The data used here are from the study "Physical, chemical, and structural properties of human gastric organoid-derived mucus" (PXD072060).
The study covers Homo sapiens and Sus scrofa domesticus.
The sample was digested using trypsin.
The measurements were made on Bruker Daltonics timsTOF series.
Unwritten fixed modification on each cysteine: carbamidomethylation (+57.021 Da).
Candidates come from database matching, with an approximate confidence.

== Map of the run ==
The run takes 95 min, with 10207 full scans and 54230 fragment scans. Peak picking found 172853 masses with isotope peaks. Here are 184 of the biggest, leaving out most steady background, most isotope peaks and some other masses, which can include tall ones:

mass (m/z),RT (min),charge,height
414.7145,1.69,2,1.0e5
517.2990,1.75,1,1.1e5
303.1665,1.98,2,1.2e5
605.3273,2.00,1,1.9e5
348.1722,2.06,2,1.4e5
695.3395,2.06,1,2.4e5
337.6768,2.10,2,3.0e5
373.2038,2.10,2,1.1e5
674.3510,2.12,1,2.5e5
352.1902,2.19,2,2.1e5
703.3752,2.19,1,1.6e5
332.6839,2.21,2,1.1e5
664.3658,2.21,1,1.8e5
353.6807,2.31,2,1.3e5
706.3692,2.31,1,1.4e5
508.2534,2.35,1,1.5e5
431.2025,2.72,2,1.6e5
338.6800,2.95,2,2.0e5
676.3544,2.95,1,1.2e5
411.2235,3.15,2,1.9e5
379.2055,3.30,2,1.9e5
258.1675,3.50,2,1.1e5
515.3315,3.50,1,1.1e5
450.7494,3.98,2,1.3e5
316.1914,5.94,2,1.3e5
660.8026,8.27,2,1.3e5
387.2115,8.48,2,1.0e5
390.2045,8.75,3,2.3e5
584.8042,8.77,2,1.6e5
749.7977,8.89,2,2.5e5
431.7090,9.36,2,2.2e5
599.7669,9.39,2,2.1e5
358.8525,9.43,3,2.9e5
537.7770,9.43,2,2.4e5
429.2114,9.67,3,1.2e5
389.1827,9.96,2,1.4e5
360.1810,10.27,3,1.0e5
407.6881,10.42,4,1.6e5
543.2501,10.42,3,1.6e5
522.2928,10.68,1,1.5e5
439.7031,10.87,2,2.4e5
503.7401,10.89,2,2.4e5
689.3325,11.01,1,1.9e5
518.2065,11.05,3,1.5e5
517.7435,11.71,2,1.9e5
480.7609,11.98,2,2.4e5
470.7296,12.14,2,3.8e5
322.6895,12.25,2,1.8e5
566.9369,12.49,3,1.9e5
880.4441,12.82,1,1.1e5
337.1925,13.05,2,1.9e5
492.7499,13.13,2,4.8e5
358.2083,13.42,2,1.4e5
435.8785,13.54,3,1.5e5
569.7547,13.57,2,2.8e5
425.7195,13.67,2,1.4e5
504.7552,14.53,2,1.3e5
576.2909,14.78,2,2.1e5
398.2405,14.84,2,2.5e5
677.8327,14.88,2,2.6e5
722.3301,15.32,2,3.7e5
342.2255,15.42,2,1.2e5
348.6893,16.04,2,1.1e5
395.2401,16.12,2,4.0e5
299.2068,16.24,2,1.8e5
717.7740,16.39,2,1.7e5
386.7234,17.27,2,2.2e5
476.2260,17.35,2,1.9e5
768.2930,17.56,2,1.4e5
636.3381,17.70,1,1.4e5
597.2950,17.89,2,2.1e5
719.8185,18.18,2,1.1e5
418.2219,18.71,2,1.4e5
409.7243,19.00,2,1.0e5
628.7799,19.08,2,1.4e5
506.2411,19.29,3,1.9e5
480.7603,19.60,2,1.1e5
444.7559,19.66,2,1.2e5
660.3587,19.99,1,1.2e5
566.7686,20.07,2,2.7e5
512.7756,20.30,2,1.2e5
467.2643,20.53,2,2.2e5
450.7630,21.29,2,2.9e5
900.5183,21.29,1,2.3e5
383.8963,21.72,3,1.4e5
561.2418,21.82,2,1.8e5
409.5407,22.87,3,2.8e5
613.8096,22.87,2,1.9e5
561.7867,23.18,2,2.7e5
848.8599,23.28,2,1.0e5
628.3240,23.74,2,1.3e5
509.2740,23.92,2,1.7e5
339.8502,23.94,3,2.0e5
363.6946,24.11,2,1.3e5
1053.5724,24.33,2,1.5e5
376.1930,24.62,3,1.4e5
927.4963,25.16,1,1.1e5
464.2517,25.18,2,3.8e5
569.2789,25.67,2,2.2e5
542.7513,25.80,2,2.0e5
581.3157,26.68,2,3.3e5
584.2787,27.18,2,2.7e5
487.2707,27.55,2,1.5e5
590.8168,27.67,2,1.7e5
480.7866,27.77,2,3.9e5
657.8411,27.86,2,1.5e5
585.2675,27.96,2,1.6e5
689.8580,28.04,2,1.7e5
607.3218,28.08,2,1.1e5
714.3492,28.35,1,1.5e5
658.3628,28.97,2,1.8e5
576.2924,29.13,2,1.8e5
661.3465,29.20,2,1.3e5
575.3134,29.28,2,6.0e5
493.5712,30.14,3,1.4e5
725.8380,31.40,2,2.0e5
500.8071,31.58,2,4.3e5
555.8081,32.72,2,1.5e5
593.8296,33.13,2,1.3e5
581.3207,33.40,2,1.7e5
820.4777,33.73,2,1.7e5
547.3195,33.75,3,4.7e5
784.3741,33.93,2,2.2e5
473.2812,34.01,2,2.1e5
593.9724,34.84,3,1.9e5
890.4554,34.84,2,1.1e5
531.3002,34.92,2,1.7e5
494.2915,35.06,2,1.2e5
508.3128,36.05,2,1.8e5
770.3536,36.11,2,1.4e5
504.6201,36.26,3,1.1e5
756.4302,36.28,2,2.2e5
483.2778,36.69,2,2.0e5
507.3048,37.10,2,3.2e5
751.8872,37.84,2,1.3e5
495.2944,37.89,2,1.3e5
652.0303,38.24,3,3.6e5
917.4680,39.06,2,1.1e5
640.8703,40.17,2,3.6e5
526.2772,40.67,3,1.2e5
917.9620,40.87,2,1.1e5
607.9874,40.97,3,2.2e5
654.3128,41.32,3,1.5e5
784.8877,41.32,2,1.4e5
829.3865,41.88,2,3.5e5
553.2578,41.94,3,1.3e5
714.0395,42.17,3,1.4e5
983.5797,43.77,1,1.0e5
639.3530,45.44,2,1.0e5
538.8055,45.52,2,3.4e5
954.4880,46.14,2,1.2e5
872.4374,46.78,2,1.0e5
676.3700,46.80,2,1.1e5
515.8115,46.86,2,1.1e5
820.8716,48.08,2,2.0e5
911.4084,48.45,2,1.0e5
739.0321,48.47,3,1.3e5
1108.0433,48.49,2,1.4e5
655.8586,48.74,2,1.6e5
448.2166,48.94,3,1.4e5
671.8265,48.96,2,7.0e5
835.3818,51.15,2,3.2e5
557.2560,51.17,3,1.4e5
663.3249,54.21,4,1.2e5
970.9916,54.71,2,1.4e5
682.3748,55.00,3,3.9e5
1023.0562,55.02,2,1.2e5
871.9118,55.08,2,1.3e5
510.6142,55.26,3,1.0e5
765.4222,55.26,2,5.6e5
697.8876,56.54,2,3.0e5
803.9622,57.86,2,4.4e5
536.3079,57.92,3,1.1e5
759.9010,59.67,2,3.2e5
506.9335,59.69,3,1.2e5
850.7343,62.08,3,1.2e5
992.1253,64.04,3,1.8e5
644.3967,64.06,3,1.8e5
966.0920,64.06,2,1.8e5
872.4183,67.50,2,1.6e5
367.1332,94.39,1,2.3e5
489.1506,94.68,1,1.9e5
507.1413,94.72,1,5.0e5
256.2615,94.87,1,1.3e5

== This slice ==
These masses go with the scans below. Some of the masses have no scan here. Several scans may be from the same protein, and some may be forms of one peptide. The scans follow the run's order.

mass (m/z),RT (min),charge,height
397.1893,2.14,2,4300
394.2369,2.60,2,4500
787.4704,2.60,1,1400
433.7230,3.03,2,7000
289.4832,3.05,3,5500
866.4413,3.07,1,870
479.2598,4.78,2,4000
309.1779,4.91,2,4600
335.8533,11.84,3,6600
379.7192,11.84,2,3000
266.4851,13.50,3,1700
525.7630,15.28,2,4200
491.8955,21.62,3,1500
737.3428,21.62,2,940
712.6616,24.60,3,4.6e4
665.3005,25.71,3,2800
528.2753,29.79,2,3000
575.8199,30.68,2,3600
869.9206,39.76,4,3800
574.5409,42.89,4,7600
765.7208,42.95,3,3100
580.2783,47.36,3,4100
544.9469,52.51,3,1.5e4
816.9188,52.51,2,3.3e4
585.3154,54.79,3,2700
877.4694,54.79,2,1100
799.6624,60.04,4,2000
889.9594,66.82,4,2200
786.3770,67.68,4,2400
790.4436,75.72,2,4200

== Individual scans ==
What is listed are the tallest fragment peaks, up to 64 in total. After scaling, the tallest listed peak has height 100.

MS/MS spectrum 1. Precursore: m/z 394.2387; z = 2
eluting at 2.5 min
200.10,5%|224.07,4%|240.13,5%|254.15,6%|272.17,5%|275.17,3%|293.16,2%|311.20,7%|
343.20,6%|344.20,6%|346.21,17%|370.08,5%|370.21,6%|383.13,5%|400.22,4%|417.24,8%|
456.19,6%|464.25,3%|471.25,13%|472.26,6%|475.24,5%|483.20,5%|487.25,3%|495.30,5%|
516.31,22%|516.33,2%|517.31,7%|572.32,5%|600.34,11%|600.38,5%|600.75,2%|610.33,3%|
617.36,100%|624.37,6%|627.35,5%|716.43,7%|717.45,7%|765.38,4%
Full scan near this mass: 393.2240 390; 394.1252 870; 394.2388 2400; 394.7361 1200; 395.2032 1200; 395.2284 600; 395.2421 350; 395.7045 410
Peak annotations: [(275.17, "y3"), (346.21, "y4"), (516.31, "y6"), (617.36, "y7"), (272.17, "b3"), (600.34, "y7-NH3"), (254.15, "b3-H2O"), (495.30, "b6-H2O"), (343.20, "internal TGIA")]
Candidate: GITGIAGAK
Estimated probability: 0.85
Source protein: Collagen alpha-1(IX) chain (COL9A1, A0A8D0XSJ2, Sus scrofa)

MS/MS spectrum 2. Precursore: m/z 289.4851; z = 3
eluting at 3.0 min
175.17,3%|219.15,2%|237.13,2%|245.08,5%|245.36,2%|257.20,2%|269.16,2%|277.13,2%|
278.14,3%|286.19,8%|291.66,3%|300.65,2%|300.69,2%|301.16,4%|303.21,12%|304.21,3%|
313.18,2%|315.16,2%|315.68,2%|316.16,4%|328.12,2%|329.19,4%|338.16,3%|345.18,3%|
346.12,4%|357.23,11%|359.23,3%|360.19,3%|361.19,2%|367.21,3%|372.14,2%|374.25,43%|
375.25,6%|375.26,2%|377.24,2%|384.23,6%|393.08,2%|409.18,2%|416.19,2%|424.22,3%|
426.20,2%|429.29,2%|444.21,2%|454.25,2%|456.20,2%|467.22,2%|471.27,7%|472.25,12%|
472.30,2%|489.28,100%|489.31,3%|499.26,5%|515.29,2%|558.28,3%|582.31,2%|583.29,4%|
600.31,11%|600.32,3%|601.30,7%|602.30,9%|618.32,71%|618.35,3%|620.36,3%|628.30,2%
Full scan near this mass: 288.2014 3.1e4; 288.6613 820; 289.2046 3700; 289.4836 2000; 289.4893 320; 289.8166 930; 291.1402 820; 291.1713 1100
Peak annotations: [(303.21, "y2"), (374.25, "y3"), (489.28, "y4"), (618.32, "y5"), (360.19, "y6²⁺"), (286.19, "y2-NH3"), (357.23, "y3-NH3"), (471.27, "y4-H2O"), (472.25, "y4-NH3"), (600.31, "y5-H2O"), (601.30, "y5-NH3"), (300.65, "y5-H2O²⁺"), (338.16, "b6-NH3²⁺"), (245.08, "internal ED"), (346.12, "internal TED"), (444.21, "internal EDAK")]
Candidate: FTEDAKR
Estimated probability: 0.99
Source protein: Alpha-1-antichymotrypsin (SERPINA3, P01011)

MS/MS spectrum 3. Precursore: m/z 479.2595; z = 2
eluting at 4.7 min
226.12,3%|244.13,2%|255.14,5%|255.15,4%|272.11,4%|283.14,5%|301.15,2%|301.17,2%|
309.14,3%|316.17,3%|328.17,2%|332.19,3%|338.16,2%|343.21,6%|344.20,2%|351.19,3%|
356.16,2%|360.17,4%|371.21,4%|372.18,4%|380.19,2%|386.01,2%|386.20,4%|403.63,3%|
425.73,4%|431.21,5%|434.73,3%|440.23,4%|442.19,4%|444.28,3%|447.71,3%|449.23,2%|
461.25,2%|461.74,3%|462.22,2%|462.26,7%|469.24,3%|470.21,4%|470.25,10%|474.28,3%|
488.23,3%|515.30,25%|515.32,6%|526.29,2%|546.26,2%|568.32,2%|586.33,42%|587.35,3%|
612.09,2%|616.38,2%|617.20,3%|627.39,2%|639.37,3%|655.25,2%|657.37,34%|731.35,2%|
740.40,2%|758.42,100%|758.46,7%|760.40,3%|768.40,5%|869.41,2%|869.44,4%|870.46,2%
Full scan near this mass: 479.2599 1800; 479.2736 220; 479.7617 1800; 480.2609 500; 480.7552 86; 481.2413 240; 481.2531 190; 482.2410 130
Peak annotations: [(515.30, "y5"), (586.33, "y6"), (244.13, "b3"), (372.18, "b4"), (568.32, "y6-H2O"), (226.12, "b3-H2O"), (470.25, "parent-H2O²⁺"), (386.20, "internal VSQA")]
Candidate: GVSQAPTAAR
Estimated probability: 0.55
Source protein: Endothelin-3 (EDN3, P14138), if the peptide is right

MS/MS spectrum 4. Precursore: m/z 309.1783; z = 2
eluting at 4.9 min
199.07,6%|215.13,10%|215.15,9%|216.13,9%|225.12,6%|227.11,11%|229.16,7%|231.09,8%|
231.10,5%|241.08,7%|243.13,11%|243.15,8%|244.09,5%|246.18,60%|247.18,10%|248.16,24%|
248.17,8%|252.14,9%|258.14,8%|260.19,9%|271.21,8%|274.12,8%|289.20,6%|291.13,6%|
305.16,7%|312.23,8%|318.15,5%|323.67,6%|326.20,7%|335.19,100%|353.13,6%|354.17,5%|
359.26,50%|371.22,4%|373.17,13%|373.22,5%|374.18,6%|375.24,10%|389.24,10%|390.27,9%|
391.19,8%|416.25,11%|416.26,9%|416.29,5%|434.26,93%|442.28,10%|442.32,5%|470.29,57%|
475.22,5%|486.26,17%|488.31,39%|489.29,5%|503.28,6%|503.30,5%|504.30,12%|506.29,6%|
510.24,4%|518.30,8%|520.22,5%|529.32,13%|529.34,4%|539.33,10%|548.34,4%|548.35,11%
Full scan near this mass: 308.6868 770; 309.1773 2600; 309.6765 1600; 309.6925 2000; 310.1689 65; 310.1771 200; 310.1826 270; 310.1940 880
Peak annotations: no ion series assigned
Candidate: no reliable match

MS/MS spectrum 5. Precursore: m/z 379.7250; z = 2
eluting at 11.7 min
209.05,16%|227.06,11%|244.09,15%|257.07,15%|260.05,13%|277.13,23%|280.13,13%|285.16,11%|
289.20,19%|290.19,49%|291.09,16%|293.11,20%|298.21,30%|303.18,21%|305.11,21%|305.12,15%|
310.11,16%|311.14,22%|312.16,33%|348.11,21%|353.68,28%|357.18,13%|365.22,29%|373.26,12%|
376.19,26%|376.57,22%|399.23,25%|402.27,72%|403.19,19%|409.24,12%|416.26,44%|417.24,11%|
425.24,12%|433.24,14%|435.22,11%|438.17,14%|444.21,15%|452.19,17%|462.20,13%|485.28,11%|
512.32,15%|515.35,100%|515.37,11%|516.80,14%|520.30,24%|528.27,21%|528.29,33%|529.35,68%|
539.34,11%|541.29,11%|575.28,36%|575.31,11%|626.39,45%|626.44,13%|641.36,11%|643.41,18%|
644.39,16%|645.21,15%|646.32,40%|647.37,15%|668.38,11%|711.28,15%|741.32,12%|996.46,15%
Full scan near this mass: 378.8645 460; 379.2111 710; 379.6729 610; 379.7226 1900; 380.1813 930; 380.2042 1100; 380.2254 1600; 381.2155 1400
Peak annotations: [(402.27, "y4"), (515.35, "y5"), (643.41, "y6"), (244.09, "b2"), (357.18, "b3"), (541.29, "b5"), (626.39, "y6-NH3"), (227.06, "b2-NH3"), (298.21, "internal LLA")]
Candidate: DQLLAAK
Estimated probability: 0.35
Source protein: Spectrin alpha chain, non-erythrocytic 1 (SPTAN1, Q13813), if the peptide is right

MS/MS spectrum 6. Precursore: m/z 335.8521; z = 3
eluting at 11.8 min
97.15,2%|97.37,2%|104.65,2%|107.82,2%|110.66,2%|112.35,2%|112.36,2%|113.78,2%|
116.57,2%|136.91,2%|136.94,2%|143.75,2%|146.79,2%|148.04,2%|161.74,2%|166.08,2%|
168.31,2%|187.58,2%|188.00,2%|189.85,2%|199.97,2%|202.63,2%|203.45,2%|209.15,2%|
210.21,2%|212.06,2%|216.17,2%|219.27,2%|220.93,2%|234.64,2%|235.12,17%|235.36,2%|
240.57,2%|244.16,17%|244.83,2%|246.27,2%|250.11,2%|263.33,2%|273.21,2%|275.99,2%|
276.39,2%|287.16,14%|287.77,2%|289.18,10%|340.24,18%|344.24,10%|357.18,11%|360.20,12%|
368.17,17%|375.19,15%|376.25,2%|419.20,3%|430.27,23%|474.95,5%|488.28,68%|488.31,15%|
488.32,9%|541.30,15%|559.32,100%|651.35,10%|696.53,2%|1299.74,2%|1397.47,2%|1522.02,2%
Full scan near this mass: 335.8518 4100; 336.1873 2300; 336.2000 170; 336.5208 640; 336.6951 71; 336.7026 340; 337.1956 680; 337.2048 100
Peak annotations: [(430.27, "y4"), (559.32, "y5"), (360.20, "b3"), (541.30, "y5-H2O")]
Candidate: M(ox)VLSELAAR
Estimated probability: 0.75
Source protein: Uncharacterized protein CXorf38 (CXorf38, Q8TB03), if the peptide is right

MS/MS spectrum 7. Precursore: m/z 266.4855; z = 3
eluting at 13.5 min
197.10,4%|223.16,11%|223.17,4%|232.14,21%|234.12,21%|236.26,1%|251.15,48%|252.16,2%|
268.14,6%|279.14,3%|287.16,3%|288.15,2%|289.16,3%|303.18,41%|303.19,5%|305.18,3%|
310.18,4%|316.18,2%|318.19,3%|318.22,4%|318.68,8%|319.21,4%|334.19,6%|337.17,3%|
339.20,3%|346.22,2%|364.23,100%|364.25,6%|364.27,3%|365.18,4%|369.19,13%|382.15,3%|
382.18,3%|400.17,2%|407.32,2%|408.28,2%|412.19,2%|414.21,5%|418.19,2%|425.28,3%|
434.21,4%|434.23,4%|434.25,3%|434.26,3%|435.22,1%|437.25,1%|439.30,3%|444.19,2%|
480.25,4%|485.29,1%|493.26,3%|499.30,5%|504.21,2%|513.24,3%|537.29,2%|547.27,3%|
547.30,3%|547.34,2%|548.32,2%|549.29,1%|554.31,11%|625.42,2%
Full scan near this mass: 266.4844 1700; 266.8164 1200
Peak annotations: [(232.14, "y2"), (303.18, "y3"), (434.21, "y4"), (547.30, "y5"), (251.15, "b2"), (364.23, "b3"), (346.22, "b3-H2O"), (223.16, "a2")]
Candidate: LHIMAGR
Estimated probability: 0.95
Source protein: Hemopexin (HPX, P02790) (or a close relative)

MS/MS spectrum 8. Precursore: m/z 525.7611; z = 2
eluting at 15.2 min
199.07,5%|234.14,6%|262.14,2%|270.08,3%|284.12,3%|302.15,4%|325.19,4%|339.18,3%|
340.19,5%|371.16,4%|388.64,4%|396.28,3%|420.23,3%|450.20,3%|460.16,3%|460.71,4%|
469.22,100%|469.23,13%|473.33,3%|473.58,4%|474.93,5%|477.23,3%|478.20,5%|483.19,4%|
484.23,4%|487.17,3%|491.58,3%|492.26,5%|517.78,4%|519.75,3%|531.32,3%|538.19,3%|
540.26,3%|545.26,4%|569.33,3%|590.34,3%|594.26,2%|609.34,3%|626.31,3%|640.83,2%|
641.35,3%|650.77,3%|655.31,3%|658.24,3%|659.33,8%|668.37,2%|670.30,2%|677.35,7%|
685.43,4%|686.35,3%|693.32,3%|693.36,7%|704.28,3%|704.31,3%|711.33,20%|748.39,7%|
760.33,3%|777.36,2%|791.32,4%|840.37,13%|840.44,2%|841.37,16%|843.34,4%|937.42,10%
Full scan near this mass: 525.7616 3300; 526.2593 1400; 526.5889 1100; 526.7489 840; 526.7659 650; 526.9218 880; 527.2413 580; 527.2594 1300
Peak annotations: [(711.33, "y7"), (840.37, "y8"), (937.42, "y9"), (469.22, "y9²⁺"), (340.19, "b3"), (670.30, "b7"), (693.32, "y7-H2O"), (284.12, "internal PEG")]
Candidate: IPEGESGFSK
Estimated probability: 0.35

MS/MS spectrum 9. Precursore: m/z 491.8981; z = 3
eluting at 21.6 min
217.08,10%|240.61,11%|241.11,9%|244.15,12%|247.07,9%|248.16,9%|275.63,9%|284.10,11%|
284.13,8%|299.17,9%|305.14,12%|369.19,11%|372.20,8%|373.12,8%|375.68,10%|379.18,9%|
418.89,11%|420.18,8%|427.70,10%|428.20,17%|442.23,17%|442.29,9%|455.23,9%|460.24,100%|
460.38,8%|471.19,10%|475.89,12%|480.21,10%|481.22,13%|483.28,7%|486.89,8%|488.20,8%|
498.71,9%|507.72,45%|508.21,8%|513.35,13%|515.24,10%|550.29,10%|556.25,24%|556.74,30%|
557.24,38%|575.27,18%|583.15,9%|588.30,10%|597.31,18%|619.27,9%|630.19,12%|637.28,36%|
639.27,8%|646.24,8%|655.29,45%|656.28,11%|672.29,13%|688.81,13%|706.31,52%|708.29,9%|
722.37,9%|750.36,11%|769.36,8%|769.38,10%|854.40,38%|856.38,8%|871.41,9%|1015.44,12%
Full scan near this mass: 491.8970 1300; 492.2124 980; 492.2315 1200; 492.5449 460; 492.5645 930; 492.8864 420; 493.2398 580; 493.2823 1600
Peak annotations: [(248.16, "y2"), (460.24, "y4"), (588.30, "y5"), (507.72, "b8²⁺"), (556.25, "b9²⁺"), (442.23, "y4-H2O"), (498.71, "b8-H2O²⁺"), (655.29, "b11-H2O²⁺"), (556.74, "b9²⁺ iso1"), (557.24, "b9²⁺ iso2")]
Candidate: DSNFERHQPDTK
Estimated probability: 0.90
Source protein: Uncharacterized protein C8orf48 (C8orf48, Q96LL4)

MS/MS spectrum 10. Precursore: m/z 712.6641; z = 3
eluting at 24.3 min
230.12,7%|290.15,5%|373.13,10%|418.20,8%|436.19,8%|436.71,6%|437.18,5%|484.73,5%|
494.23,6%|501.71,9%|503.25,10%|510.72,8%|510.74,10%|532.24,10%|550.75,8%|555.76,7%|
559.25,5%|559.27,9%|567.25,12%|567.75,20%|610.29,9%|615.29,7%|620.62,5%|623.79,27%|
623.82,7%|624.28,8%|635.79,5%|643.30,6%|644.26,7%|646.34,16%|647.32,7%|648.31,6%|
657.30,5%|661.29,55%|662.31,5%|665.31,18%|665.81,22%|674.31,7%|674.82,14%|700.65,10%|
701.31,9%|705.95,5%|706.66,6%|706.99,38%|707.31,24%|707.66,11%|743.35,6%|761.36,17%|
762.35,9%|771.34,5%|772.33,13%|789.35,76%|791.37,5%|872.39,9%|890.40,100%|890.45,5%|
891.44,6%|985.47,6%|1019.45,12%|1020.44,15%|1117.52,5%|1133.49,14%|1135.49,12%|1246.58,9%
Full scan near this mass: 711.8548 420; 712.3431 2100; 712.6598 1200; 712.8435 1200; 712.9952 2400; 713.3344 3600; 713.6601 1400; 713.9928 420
Peak annotations: [(743.35, "y6"), (1117.52, "y9"), (559.27, "y9²⁺"), (623.79, "y10²⁺"), (674.31, "y11²⁺"), (789.35, "b7"), (890.40, "b8"), (1019.45, "b9"), (1246.58, "b11"), (437.18, "y7-NH3²⁺"), (550.75, "y9-NH3²⁺"), (665.31, "y11-H2O²⁺"), (665.81, "y11-NH3²⁺"), (771.34, "b7-H2O"), (872.39, "b8-H2O"), (761.36, "a7"), (706.66, "parent-H2O³⁺"), (706.99, "parent-NH3³⁺")]
Candidate: LPSAPCYTELNM(ox)AACFFK
Estimated probability: 0.80
Close rivals: LPSAPCYTENLM(ox)AACFFK (0.05)
Source protein: Ig-like domain-containing protein (A0A4X1TF79, Sus scrofa), if the peptide is right

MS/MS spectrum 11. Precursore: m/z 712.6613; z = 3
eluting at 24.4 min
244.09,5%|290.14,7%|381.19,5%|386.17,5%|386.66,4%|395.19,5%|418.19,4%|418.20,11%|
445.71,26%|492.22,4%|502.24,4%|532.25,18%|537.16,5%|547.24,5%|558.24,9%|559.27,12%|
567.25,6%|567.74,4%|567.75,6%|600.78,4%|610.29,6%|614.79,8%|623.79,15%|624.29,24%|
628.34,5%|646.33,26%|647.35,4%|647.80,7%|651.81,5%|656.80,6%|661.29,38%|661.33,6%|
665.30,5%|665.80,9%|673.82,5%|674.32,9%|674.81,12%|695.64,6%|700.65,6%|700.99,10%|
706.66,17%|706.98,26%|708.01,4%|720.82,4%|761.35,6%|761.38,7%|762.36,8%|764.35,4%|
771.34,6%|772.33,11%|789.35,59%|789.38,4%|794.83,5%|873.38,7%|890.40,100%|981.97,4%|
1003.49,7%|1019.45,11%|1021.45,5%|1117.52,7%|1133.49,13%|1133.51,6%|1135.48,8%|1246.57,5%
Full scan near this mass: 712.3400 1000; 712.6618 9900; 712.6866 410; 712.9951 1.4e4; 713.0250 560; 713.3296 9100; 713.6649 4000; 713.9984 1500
Peak annotations: [(445.71, "y7²⁺"), (1117.52, "y9"), (559.27, "y9²⁺"), (623.79, "y10²⁺"), (789.35, "b7"), (890.40, "b8"), (1019.45, "b9"), (1246.57, "b11"), (873.38, "y7-NH3"), (665.30, "y11-H2O²⁺"), (665.80, "y11-NH3²⁺"), (771.34, "b7-H2O"), (706.66, "parent-H2O³⁺"), (706.98, "parent-NH3³⁺")]
Candidate: LPSAPCYTELNM(ox)AACFFK
Estimated probability: 0.60
Source protein: Ig-like domain-containing protein (A0A4X1TF79, Sus scrofa), if the peptide is right

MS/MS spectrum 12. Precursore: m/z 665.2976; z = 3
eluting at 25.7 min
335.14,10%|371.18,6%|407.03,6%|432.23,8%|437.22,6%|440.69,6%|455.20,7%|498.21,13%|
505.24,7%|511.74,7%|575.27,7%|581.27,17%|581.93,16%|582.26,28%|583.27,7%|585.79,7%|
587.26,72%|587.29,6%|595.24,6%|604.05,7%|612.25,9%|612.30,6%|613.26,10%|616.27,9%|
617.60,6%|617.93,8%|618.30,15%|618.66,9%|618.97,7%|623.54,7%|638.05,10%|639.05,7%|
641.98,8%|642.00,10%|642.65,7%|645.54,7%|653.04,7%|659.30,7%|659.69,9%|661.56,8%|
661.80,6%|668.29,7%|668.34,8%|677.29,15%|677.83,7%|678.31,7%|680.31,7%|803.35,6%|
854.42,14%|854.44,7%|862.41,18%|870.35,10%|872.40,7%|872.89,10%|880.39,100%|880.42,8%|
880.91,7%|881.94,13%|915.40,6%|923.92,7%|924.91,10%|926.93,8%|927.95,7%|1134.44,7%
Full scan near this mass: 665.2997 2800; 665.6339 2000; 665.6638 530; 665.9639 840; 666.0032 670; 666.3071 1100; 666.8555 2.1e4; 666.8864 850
Peak annotations: [(335.14, "y2"), (498.21, "y3"), (612.25, "y4"), (870.35, "y6"), (677.29, "y11²⁺"), (880.39, "y15²⁺"), (587.26, "y15³⁺"), (923.92, "y16²⁺"), (595.24, "y4-NH3"), (668.29, "y11-H2O²⁺"), (915.40, "y16-NH3²⁺"), (659.30, "parent-H2O³⁺")]
Candidate: FSPATHPSEGLEENYCR
Estimated probability: 0.90
Source protein: Plasminogen (PLG, P00747)

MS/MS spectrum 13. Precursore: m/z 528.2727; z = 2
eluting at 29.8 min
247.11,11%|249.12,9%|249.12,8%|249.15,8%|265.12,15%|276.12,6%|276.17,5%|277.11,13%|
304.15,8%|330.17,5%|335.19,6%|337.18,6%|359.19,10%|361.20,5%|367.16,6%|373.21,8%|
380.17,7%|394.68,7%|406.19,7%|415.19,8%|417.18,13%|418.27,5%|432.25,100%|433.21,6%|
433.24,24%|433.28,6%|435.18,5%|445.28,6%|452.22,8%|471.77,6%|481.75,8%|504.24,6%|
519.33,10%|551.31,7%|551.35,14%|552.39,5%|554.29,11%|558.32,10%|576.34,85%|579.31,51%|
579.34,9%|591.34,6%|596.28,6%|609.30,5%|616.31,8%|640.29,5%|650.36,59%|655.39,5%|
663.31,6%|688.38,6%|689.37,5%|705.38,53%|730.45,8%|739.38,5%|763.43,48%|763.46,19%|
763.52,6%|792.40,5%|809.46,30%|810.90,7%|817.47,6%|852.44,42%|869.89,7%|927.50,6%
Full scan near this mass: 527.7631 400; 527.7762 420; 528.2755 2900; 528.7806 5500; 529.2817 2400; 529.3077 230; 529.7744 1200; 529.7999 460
Peak annotations: [(335.19, "y3"), (432.25, "y4"), (579.31, "y5"), (650.36, "y6"), (763.43, "y7"), (406.19, "b3"), (373.21, "y7-H2O²⁺"), (265.12, "a2"), (433.21, "internal FPTS")]
Candidate: EYLAFPTSK
Estimated probability: 0.99
Source protein: Sphingomyelin phosphodiesterase 3 (SMPD3, Q9NY59)

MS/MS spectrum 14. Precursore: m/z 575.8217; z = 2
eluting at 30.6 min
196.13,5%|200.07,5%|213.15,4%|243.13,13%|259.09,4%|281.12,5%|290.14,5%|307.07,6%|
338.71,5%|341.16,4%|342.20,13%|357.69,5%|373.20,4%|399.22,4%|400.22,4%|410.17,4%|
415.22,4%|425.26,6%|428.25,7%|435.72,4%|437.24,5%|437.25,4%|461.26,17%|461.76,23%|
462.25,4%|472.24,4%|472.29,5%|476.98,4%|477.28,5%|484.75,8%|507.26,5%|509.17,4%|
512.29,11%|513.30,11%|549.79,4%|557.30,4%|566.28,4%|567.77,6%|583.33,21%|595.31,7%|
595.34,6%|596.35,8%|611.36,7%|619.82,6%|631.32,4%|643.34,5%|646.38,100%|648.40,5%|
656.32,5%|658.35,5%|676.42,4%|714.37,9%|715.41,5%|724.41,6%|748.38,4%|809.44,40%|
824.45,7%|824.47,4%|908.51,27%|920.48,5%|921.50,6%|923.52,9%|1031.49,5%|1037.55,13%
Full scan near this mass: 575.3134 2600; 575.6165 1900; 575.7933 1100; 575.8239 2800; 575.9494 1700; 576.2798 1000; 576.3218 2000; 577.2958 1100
Peak annotations: [(646.38, "y6"), (809.44, "y7"), (908.51, "y8"), (1037.55, "y9"), (243.13, "b2"), (342.20, "b3"), (399.22, "internal PTSL")]
Candidate: LEVYPTSLTK
Estimated probability: 0.90
Source protein: UDP-glucuronosyltransferase 2B10 (UGT2B10, P36537) (or a close relative)

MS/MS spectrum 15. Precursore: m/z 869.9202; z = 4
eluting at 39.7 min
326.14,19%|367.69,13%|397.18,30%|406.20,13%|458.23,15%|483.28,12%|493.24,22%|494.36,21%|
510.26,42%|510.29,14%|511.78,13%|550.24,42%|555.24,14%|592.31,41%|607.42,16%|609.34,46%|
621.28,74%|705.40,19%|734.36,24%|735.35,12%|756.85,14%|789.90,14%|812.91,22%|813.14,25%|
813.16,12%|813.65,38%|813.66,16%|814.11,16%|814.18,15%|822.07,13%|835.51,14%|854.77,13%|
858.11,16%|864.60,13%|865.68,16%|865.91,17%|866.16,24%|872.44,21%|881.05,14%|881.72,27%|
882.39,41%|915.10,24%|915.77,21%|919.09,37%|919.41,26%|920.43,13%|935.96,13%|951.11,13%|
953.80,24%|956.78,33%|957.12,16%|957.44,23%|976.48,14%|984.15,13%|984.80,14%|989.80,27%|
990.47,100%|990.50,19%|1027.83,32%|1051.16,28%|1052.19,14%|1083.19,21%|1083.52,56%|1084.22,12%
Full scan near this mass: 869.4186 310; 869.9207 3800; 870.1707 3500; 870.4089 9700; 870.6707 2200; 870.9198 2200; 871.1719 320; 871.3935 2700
Peak annotations: [(550.24, "y4"), (621.28, "y5"), (734.36, "y6"), (919.09, "y25³⁺"), (956.78, "y26³⁺"), (989.80, "y27³⁺"), (1051.16, "y29³⁺"), (1083.52, "y30³⁺"), (326.14, "b3"), (397.18, "b4"), (510.26, "b5"), (609.34, "b6"), (835.51, "b8"), (915.10, "b26³⁺"), (976.48, "b28³⁺"), (458.23, "y8-H2O²⁺"), (493.24, "b5-NH3"), (592.31, "b6-NH3"), (705.40, "b7-NH3"), (607.42, "internal PAIVII")]
Candidate: NNPAIVIIGNN(deam)GQIHYDHQNDGASQALASCQR
Estimated probability: 0.40
Close rivals: NNPAIVIIGNNGQIHYDHQNDGASQALASCQR at M+1 (0.20); NNPAIVIIGNNGQIHYDHQN(deam)DGASQALASCQR (0.10); NNPAIVIIGN(deam)NGQIHYDHQNDGASQALASCQR (0.05)
Source protein: Protein ERGIC-53 (LMAN1, P49257), if the peptide is right

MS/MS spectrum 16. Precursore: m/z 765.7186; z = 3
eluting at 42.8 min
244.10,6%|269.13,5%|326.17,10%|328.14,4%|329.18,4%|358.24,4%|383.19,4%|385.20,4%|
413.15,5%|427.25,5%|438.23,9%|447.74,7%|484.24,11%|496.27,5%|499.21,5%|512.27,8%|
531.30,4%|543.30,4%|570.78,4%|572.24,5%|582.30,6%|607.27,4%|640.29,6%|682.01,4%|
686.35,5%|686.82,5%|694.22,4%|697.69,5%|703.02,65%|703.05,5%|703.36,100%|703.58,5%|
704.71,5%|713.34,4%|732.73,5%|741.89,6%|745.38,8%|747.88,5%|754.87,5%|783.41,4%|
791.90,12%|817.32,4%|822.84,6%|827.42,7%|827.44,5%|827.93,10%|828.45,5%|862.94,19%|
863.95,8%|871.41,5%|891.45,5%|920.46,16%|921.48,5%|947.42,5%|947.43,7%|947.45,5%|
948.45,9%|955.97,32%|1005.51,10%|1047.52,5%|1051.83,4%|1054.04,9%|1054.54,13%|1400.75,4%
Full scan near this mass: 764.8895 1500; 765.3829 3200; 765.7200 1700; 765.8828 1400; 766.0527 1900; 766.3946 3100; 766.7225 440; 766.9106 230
Peak annotations: [(783.41, "y6"), (791.90, "y13²⁺"), (827.42, "y14²⁺"), (862.94, "y15²⁺"), (920.46, "y16²⁺"), (955.97, "y17²⁺"), (1005.51, "y18²⁺"), (1054.04, "y19²⁺"), (703.02, "y19³⁺"), (385.20, "b4"), (713.34, "b8"), (447.74, "y7-NH3²⁺"), (754.87, "y12-NH3²⁺"), (947.45, "y17-NH3²⁺"), (438.23, "b5-H2O"), (747.88, "b15-H2O²⁺"), (383.19, "internal PVAD"), (703.36, "y19³⁺ iso1"), (1054.54, "y19²⁺ iso1")]
Candidate: TSPVADAAGWVDVDKETLQHR
Estimated probability: 0.90
Source protein: Sulfide:quinone oxidoreductase, mitochondrial (SQOR, Q9Y6N5)

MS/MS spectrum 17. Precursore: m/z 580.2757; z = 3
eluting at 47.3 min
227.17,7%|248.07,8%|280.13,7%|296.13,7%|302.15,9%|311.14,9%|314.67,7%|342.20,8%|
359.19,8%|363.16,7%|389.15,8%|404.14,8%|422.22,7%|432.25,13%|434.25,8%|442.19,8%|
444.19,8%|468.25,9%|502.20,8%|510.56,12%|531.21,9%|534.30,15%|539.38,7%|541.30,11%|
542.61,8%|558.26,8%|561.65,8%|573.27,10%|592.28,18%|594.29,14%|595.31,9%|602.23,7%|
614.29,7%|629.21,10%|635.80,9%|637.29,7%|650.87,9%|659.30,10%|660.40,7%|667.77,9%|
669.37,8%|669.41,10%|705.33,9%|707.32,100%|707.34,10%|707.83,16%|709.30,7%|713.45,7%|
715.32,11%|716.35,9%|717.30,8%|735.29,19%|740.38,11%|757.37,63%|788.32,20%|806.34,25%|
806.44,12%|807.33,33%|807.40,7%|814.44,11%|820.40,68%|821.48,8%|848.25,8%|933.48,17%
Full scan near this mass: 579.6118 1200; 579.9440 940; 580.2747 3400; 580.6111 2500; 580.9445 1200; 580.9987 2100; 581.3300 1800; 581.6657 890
Peak annotations: [(432.25, "y4"), (592.28, "y5"), (707.32, "y6"), (820.40, "y7"), (933.48, "y8"), (735.29, "b7"), (806.34, "b8"), (302.15, "y3-NH3"), (717.30, "b7-H2O"), (788.32, "b8-H2O"), (342.20, "internal IID"), (389.15, "internal IDC")]
Candidate: GFGTDEQAIIDCLGSR
Estimated probability: 0.90
Source protein: Annexin A11 (ANXA11, P50995)

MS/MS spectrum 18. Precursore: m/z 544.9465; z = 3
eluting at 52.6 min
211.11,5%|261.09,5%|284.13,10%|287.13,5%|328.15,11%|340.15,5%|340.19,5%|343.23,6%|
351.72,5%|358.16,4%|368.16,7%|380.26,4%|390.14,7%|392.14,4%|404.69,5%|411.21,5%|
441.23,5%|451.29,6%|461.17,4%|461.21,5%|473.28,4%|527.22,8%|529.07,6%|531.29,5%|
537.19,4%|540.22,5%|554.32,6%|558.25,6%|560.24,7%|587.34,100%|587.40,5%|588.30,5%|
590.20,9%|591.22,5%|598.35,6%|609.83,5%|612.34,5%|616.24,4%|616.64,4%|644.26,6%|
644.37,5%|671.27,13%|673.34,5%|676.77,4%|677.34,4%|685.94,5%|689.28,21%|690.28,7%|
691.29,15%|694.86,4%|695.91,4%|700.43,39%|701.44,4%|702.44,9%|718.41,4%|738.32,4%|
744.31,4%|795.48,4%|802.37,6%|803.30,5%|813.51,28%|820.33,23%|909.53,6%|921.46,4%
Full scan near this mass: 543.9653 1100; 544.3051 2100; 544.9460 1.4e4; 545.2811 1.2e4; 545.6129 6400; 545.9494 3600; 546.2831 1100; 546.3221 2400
Peak annotations: [(587.34, "y5"), (700.43, "y6"), (813.51, "y7"), (261.09, "b2"), (689.28, "b6"), (820.33, "b7"), (343.23, "y3-H2O"), (795.48, "y7-H2O"), (671.27, "b6-H2O"), (340.19, "internal LPE"), (441.23, "internal LPET")]
Candidate: MEEVEAMLLPETLK
Estimated probability: 0.90
Source protein: Alpha-1-antichymotrypsin (SERPINA3, P01011)

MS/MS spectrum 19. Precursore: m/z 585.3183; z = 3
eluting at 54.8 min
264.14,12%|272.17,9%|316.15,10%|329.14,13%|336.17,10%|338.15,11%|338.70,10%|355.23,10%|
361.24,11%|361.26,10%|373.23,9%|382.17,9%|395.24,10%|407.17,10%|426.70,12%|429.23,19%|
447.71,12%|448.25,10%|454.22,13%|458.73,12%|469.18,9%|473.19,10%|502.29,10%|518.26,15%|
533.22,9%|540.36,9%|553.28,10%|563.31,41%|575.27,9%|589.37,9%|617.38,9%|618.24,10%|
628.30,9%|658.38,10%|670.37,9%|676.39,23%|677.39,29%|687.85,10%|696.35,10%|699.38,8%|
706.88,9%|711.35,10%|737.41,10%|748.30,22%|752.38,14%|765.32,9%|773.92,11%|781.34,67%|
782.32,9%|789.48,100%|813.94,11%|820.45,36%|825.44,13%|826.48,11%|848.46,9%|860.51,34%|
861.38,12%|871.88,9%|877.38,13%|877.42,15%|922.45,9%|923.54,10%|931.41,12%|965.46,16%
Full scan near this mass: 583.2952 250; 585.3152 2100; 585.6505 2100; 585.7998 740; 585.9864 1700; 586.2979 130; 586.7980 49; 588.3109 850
Peak annotations: [(563.31, "y5"), (676.39, "y6"), (338.70, "y6²⁺"), (789.48, "y7"), (395.24, "y7²⁺"), (860.51, "y8"), (706.88, "y13²⁺"), (820.45, "y16²⁺"), (781.34, "b8"), (447.71, "b9²⁺"), (965.46, "b10"), (658.38, "y6-H2O"), (382.17, "b5-NH3"), (877.38, "b9-NH3"), (316.15, "internal LSD"), (429.23, "internal LLSD")]
Candidate: NGGLGHMNIALLSDLTK
Estimated probability: 0.90
Source protein: Thioredoxin-dependent peroxide reductase, mitochondrial (PRDX3, P30048)

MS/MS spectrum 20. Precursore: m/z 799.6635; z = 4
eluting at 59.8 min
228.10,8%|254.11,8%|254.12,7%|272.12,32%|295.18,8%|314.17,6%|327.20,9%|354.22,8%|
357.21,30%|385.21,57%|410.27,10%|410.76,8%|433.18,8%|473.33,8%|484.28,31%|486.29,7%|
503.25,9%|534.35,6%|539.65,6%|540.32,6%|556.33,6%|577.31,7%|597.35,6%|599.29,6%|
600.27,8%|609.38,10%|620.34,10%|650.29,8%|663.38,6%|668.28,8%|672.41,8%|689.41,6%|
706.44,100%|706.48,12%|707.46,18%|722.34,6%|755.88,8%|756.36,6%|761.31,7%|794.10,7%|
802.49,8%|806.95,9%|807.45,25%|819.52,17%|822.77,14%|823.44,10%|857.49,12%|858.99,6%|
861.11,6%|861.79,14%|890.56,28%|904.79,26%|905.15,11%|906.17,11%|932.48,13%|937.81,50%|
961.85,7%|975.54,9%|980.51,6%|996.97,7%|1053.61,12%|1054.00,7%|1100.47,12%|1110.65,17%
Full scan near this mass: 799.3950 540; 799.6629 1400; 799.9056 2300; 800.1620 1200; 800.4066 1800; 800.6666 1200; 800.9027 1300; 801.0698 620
Peak annotations: [(609.38, "y5"), (706.44, "y6"), (819.52, "y7"), (410.27, "y7²⁺"), (890.56, "y8"), (1053.61, "y9"), (1110.65, "y10"), (620.34, "y11²⁺"), (806.95, "y14²⁺"), (932.48, "b27³⁺"), (689.41, "y6-NH3"), (802.49, "y7-NH3"), (433.18, "internal VMDS")]
Candidate: TTGIVMDSGDGVTHIVPIYEGYALPHAILR
Estimated probability: 0.90
Source protein: Beta-actin-like protein 2 (ACTBL2, Q562R1)

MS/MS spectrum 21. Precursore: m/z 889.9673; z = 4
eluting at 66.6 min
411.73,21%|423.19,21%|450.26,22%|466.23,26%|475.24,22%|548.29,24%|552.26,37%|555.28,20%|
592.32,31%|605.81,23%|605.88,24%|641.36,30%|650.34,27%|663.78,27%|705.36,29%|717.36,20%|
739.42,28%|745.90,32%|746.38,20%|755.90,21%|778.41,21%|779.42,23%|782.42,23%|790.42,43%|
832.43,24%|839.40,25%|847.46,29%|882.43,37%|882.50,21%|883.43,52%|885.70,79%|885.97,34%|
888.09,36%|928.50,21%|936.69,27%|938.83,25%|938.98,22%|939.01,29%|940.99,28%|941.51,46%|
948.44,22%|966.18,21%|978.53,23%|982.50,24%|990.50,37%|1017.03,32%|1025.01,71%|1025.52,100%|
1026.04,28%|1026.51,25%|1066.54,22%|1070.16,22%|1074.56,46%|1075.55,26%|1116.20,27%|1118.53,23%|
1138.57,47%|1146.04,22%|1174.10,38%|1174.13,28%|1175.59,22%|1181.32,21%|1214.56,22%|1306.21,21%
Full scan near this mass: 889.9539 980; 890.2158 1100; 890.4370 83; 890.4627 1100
Peak annotations: [(717.36, "y13²⁺"), (882.43, "y17²⁺"), (938.98, "y18²⁺"), (1025.01, "y20²⁺"), (1074.56, "y21²⁺"), (1138.57, "y22²⁺"), (1174.10, "y23²⁺"), (641.36, "b6"), (605.81, "b11²⁺"), (705.36, "b13²⁺"), (790.42, "b15²⁺"), (940.99, "b18²⁺"), (466.23, "y9-NH3²⁺"), (745.90, "b14-H2O²⁺"), (746.38, "b14-NH3²⁺"), (832.43, "b16-NH3²⁺"), (1025.52, "b20-NH3²⁺"), (1175.59, "b23-NH3²⁺"), (885.70, "parent-NH3⁴⁺")]
Candidate: QSKPVTTPEEIAQVATISAN(deam)GDKEIGNIISDAMK
Estimated probability: 0.25
Close rivals: QSKPVTTPEEIAQVATISANGDKEIGN(deam)IISDAMK (0.10)
Source protein: 60 kDa heat shock protein, mitochondrial (HSPD1, P10809), if the peptide is right

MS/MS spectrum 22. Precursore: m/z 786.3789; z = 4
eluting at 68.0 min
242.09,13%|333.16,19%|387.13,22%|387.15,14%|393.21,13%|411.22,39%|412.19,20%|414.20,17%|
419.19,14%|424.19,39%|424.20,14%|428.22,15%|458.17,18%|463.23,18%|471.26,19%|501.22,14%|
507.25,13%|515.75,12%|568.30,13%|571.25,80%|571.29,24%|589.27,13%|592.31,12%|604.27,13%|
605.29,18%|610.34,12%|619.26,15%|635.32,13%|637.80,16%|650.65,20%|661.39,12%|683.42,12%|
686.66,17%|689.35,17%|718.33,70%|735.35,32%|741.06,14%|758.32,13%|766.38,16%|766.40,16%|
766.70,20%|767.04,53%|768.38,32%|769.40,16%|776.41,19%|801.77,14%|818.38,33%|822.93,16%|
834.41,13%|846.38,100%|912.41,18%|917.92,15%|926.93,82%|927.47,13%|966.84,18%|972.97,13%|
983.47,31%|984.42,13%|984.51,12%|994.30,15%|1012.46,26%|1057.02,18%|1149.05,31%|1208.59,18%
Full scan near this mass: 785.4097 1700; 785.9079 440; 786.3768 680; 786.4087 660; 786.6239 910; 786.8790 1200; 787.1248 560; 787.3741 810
Peak annotations: [(592.31, "y5"), (689.35, "y12²⁺"), (387.13, "b3"), (458.17, "b4"), (571.25, "b5"), (718.33, "b6"), (846.38, "b7"), (1012.46, "b9-H2O"), (411.22, "internal PEAI")]
Candidate: CPEAIFQPSFLGIESSGIHETTFNSIMK at M+2
Estimated probability: 0.75
Close rivals: CPEAIFQPSFLGIESSGIHETTFN(deam)SIMK at M+1 (0.05)
Source protein: Beta-actin-like protein 2 (ACTBL2, Q562R1), if the peptide is right

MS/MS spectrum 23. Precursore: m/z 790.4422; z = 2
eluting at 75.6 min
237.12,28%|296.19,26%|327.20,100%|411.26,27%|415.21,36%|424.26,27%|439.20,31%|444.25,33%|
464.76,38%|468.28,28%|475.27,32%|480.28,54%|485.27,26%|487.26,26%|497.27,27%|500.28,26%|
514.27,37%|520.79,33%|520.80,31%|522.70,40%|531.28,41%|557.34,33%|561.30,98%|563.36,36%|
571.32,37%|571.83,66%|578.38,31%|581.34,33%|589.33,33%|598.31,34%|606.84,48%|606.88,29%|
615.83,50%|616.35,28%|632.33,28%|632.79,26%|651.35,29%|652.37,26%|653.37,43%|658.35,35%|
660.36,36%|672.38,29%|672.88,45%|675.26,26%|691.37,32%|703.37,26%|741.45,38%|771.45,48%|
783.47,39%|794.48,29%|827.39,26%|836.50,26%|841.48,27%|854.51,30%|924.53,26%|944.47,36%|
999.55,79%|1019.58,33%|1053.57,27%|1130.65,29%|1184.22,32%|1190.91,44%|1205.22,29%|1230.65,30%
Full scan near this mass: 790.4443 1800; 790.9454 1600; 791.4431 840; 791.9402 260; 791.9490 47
Peak annotations: [(237.12, "y2"), (1019.58, "y10"), (327.20, "b3"), (561.30, "b5"), (658.35, "b6"), (771.45, "b7"), (1230.65, "b12")]
Candidate: NVIFSPLSISTALAF
Estimated probability: 0.65
Source protein: Alpha-1-antichymotrypsin (SERPINA3, P01011), if the peptide is right

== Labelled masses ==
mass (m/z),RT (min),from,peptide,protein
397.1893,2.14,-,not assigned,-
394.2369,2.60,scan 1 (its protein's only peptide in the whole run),GITGIAGAK,COL9A1 (rests on one peptide)
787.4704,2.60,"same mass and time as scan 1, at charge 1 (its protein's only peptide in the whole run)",GITGIAGAK,COL9A1 (rests on one peptide)
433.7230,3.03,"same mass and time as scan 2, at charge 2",FTEDAKR,SERPINA3
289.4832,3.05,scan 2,FTEDAKR,SERPINA3
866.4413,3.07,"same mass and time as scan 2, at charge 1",FTEDAKR,SERPINA3
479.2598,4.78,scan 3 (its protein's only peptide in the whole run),GVSQAPTAAR (uncertain),"EDN3, if the peptide is right (rests on one peptide)"
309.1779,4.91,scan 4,not assigned,-
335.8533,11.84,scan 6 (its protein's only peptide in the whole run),M(ox)VLSELAAR (uncertain),"CXorf38, if the peptide is right (rests on one peptide)"
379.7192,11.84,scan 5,DQLLAAK (only a guess),"SPTAN1, if the peptide is right"
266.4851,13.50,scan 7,LHIMAGR,HPX (or a close relative)
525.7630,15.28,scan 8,IPEGESGFSK (only a guess),-
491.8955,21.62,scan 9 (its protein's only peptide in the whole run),DSNFERHQPDTK,C8orf48 (rests on one peptide)
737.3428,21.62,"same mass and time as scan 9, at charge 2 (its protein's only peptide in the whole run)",DSNFERHQPDTK,C8orf48 (rests on one peptide)
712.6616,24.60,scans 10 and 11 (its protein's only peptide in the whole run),LPSAPCYTELNM(ox)AACFFK (uncertain),"Ig-like domain-containing protein (A0A4X1TF79), if the peptide is right (rests on one peptide)"
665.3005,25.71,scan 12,FSPATHPSEGLEENYCR,PLG
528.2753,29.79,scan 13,EYLAFPTSK,SMPD3
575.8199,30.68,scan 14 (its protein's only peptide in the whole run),LEVYPTSLTK,UGT2B10 (or a close relative) (rests on one peptide)
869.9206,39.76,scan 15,NNPAIVIIGNN(deam)GQIHYDHQNDGASQALASCQR (only a guess),"LMAN1, if the peptide is right"
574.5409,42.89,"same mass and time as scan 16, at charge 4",TSPVADAAGWVDVDKETLQHR,SQOR
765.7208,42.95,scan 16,TSPVADAAGWVDVDKETLQHR,SQOR
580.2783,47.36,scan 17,GFGTDEQAIIDCLGSR,ANXA11
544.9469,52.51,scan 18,MEEVEAMLLPETLK,SERPINA3
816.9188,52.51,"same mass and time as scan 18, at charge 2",MEEVEAMLLPETLK,SERPINA3
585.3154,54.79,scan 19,NGGLGHMNIALLSDLTK,PRDX3
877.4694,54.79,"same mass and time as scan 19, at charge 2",NGGLGHMNIALLSDLTK,PRDX3
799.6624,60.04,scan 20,TTGIVMDSGDGVTHIVPIYEGYALPHAILR,ACTBL2
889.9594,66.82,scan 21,QSKPVTTPEEIAQVATISAN(deam)GDKEIGNIISDAMK (only a guess),"HSPD1, if the peptide is right"
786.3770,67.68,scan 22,CPEAIFQPSFLGIESSGIHETTFNSIMK at M+2 (uncertain),"ACTBL2, if the peptide is right"
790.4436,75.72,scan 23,NVIFSPLSISTALAF (uncertain),"SERPINA3, if the peptide is right"

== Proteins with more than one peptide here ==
- Scans 2 and 18: 2 peptides of Alpha-1-antichymotrypsin (SERPINA3, P01011). These scans cover residues 153-159 and 284-297 of its 423 residues. Scan 23 may belong here too.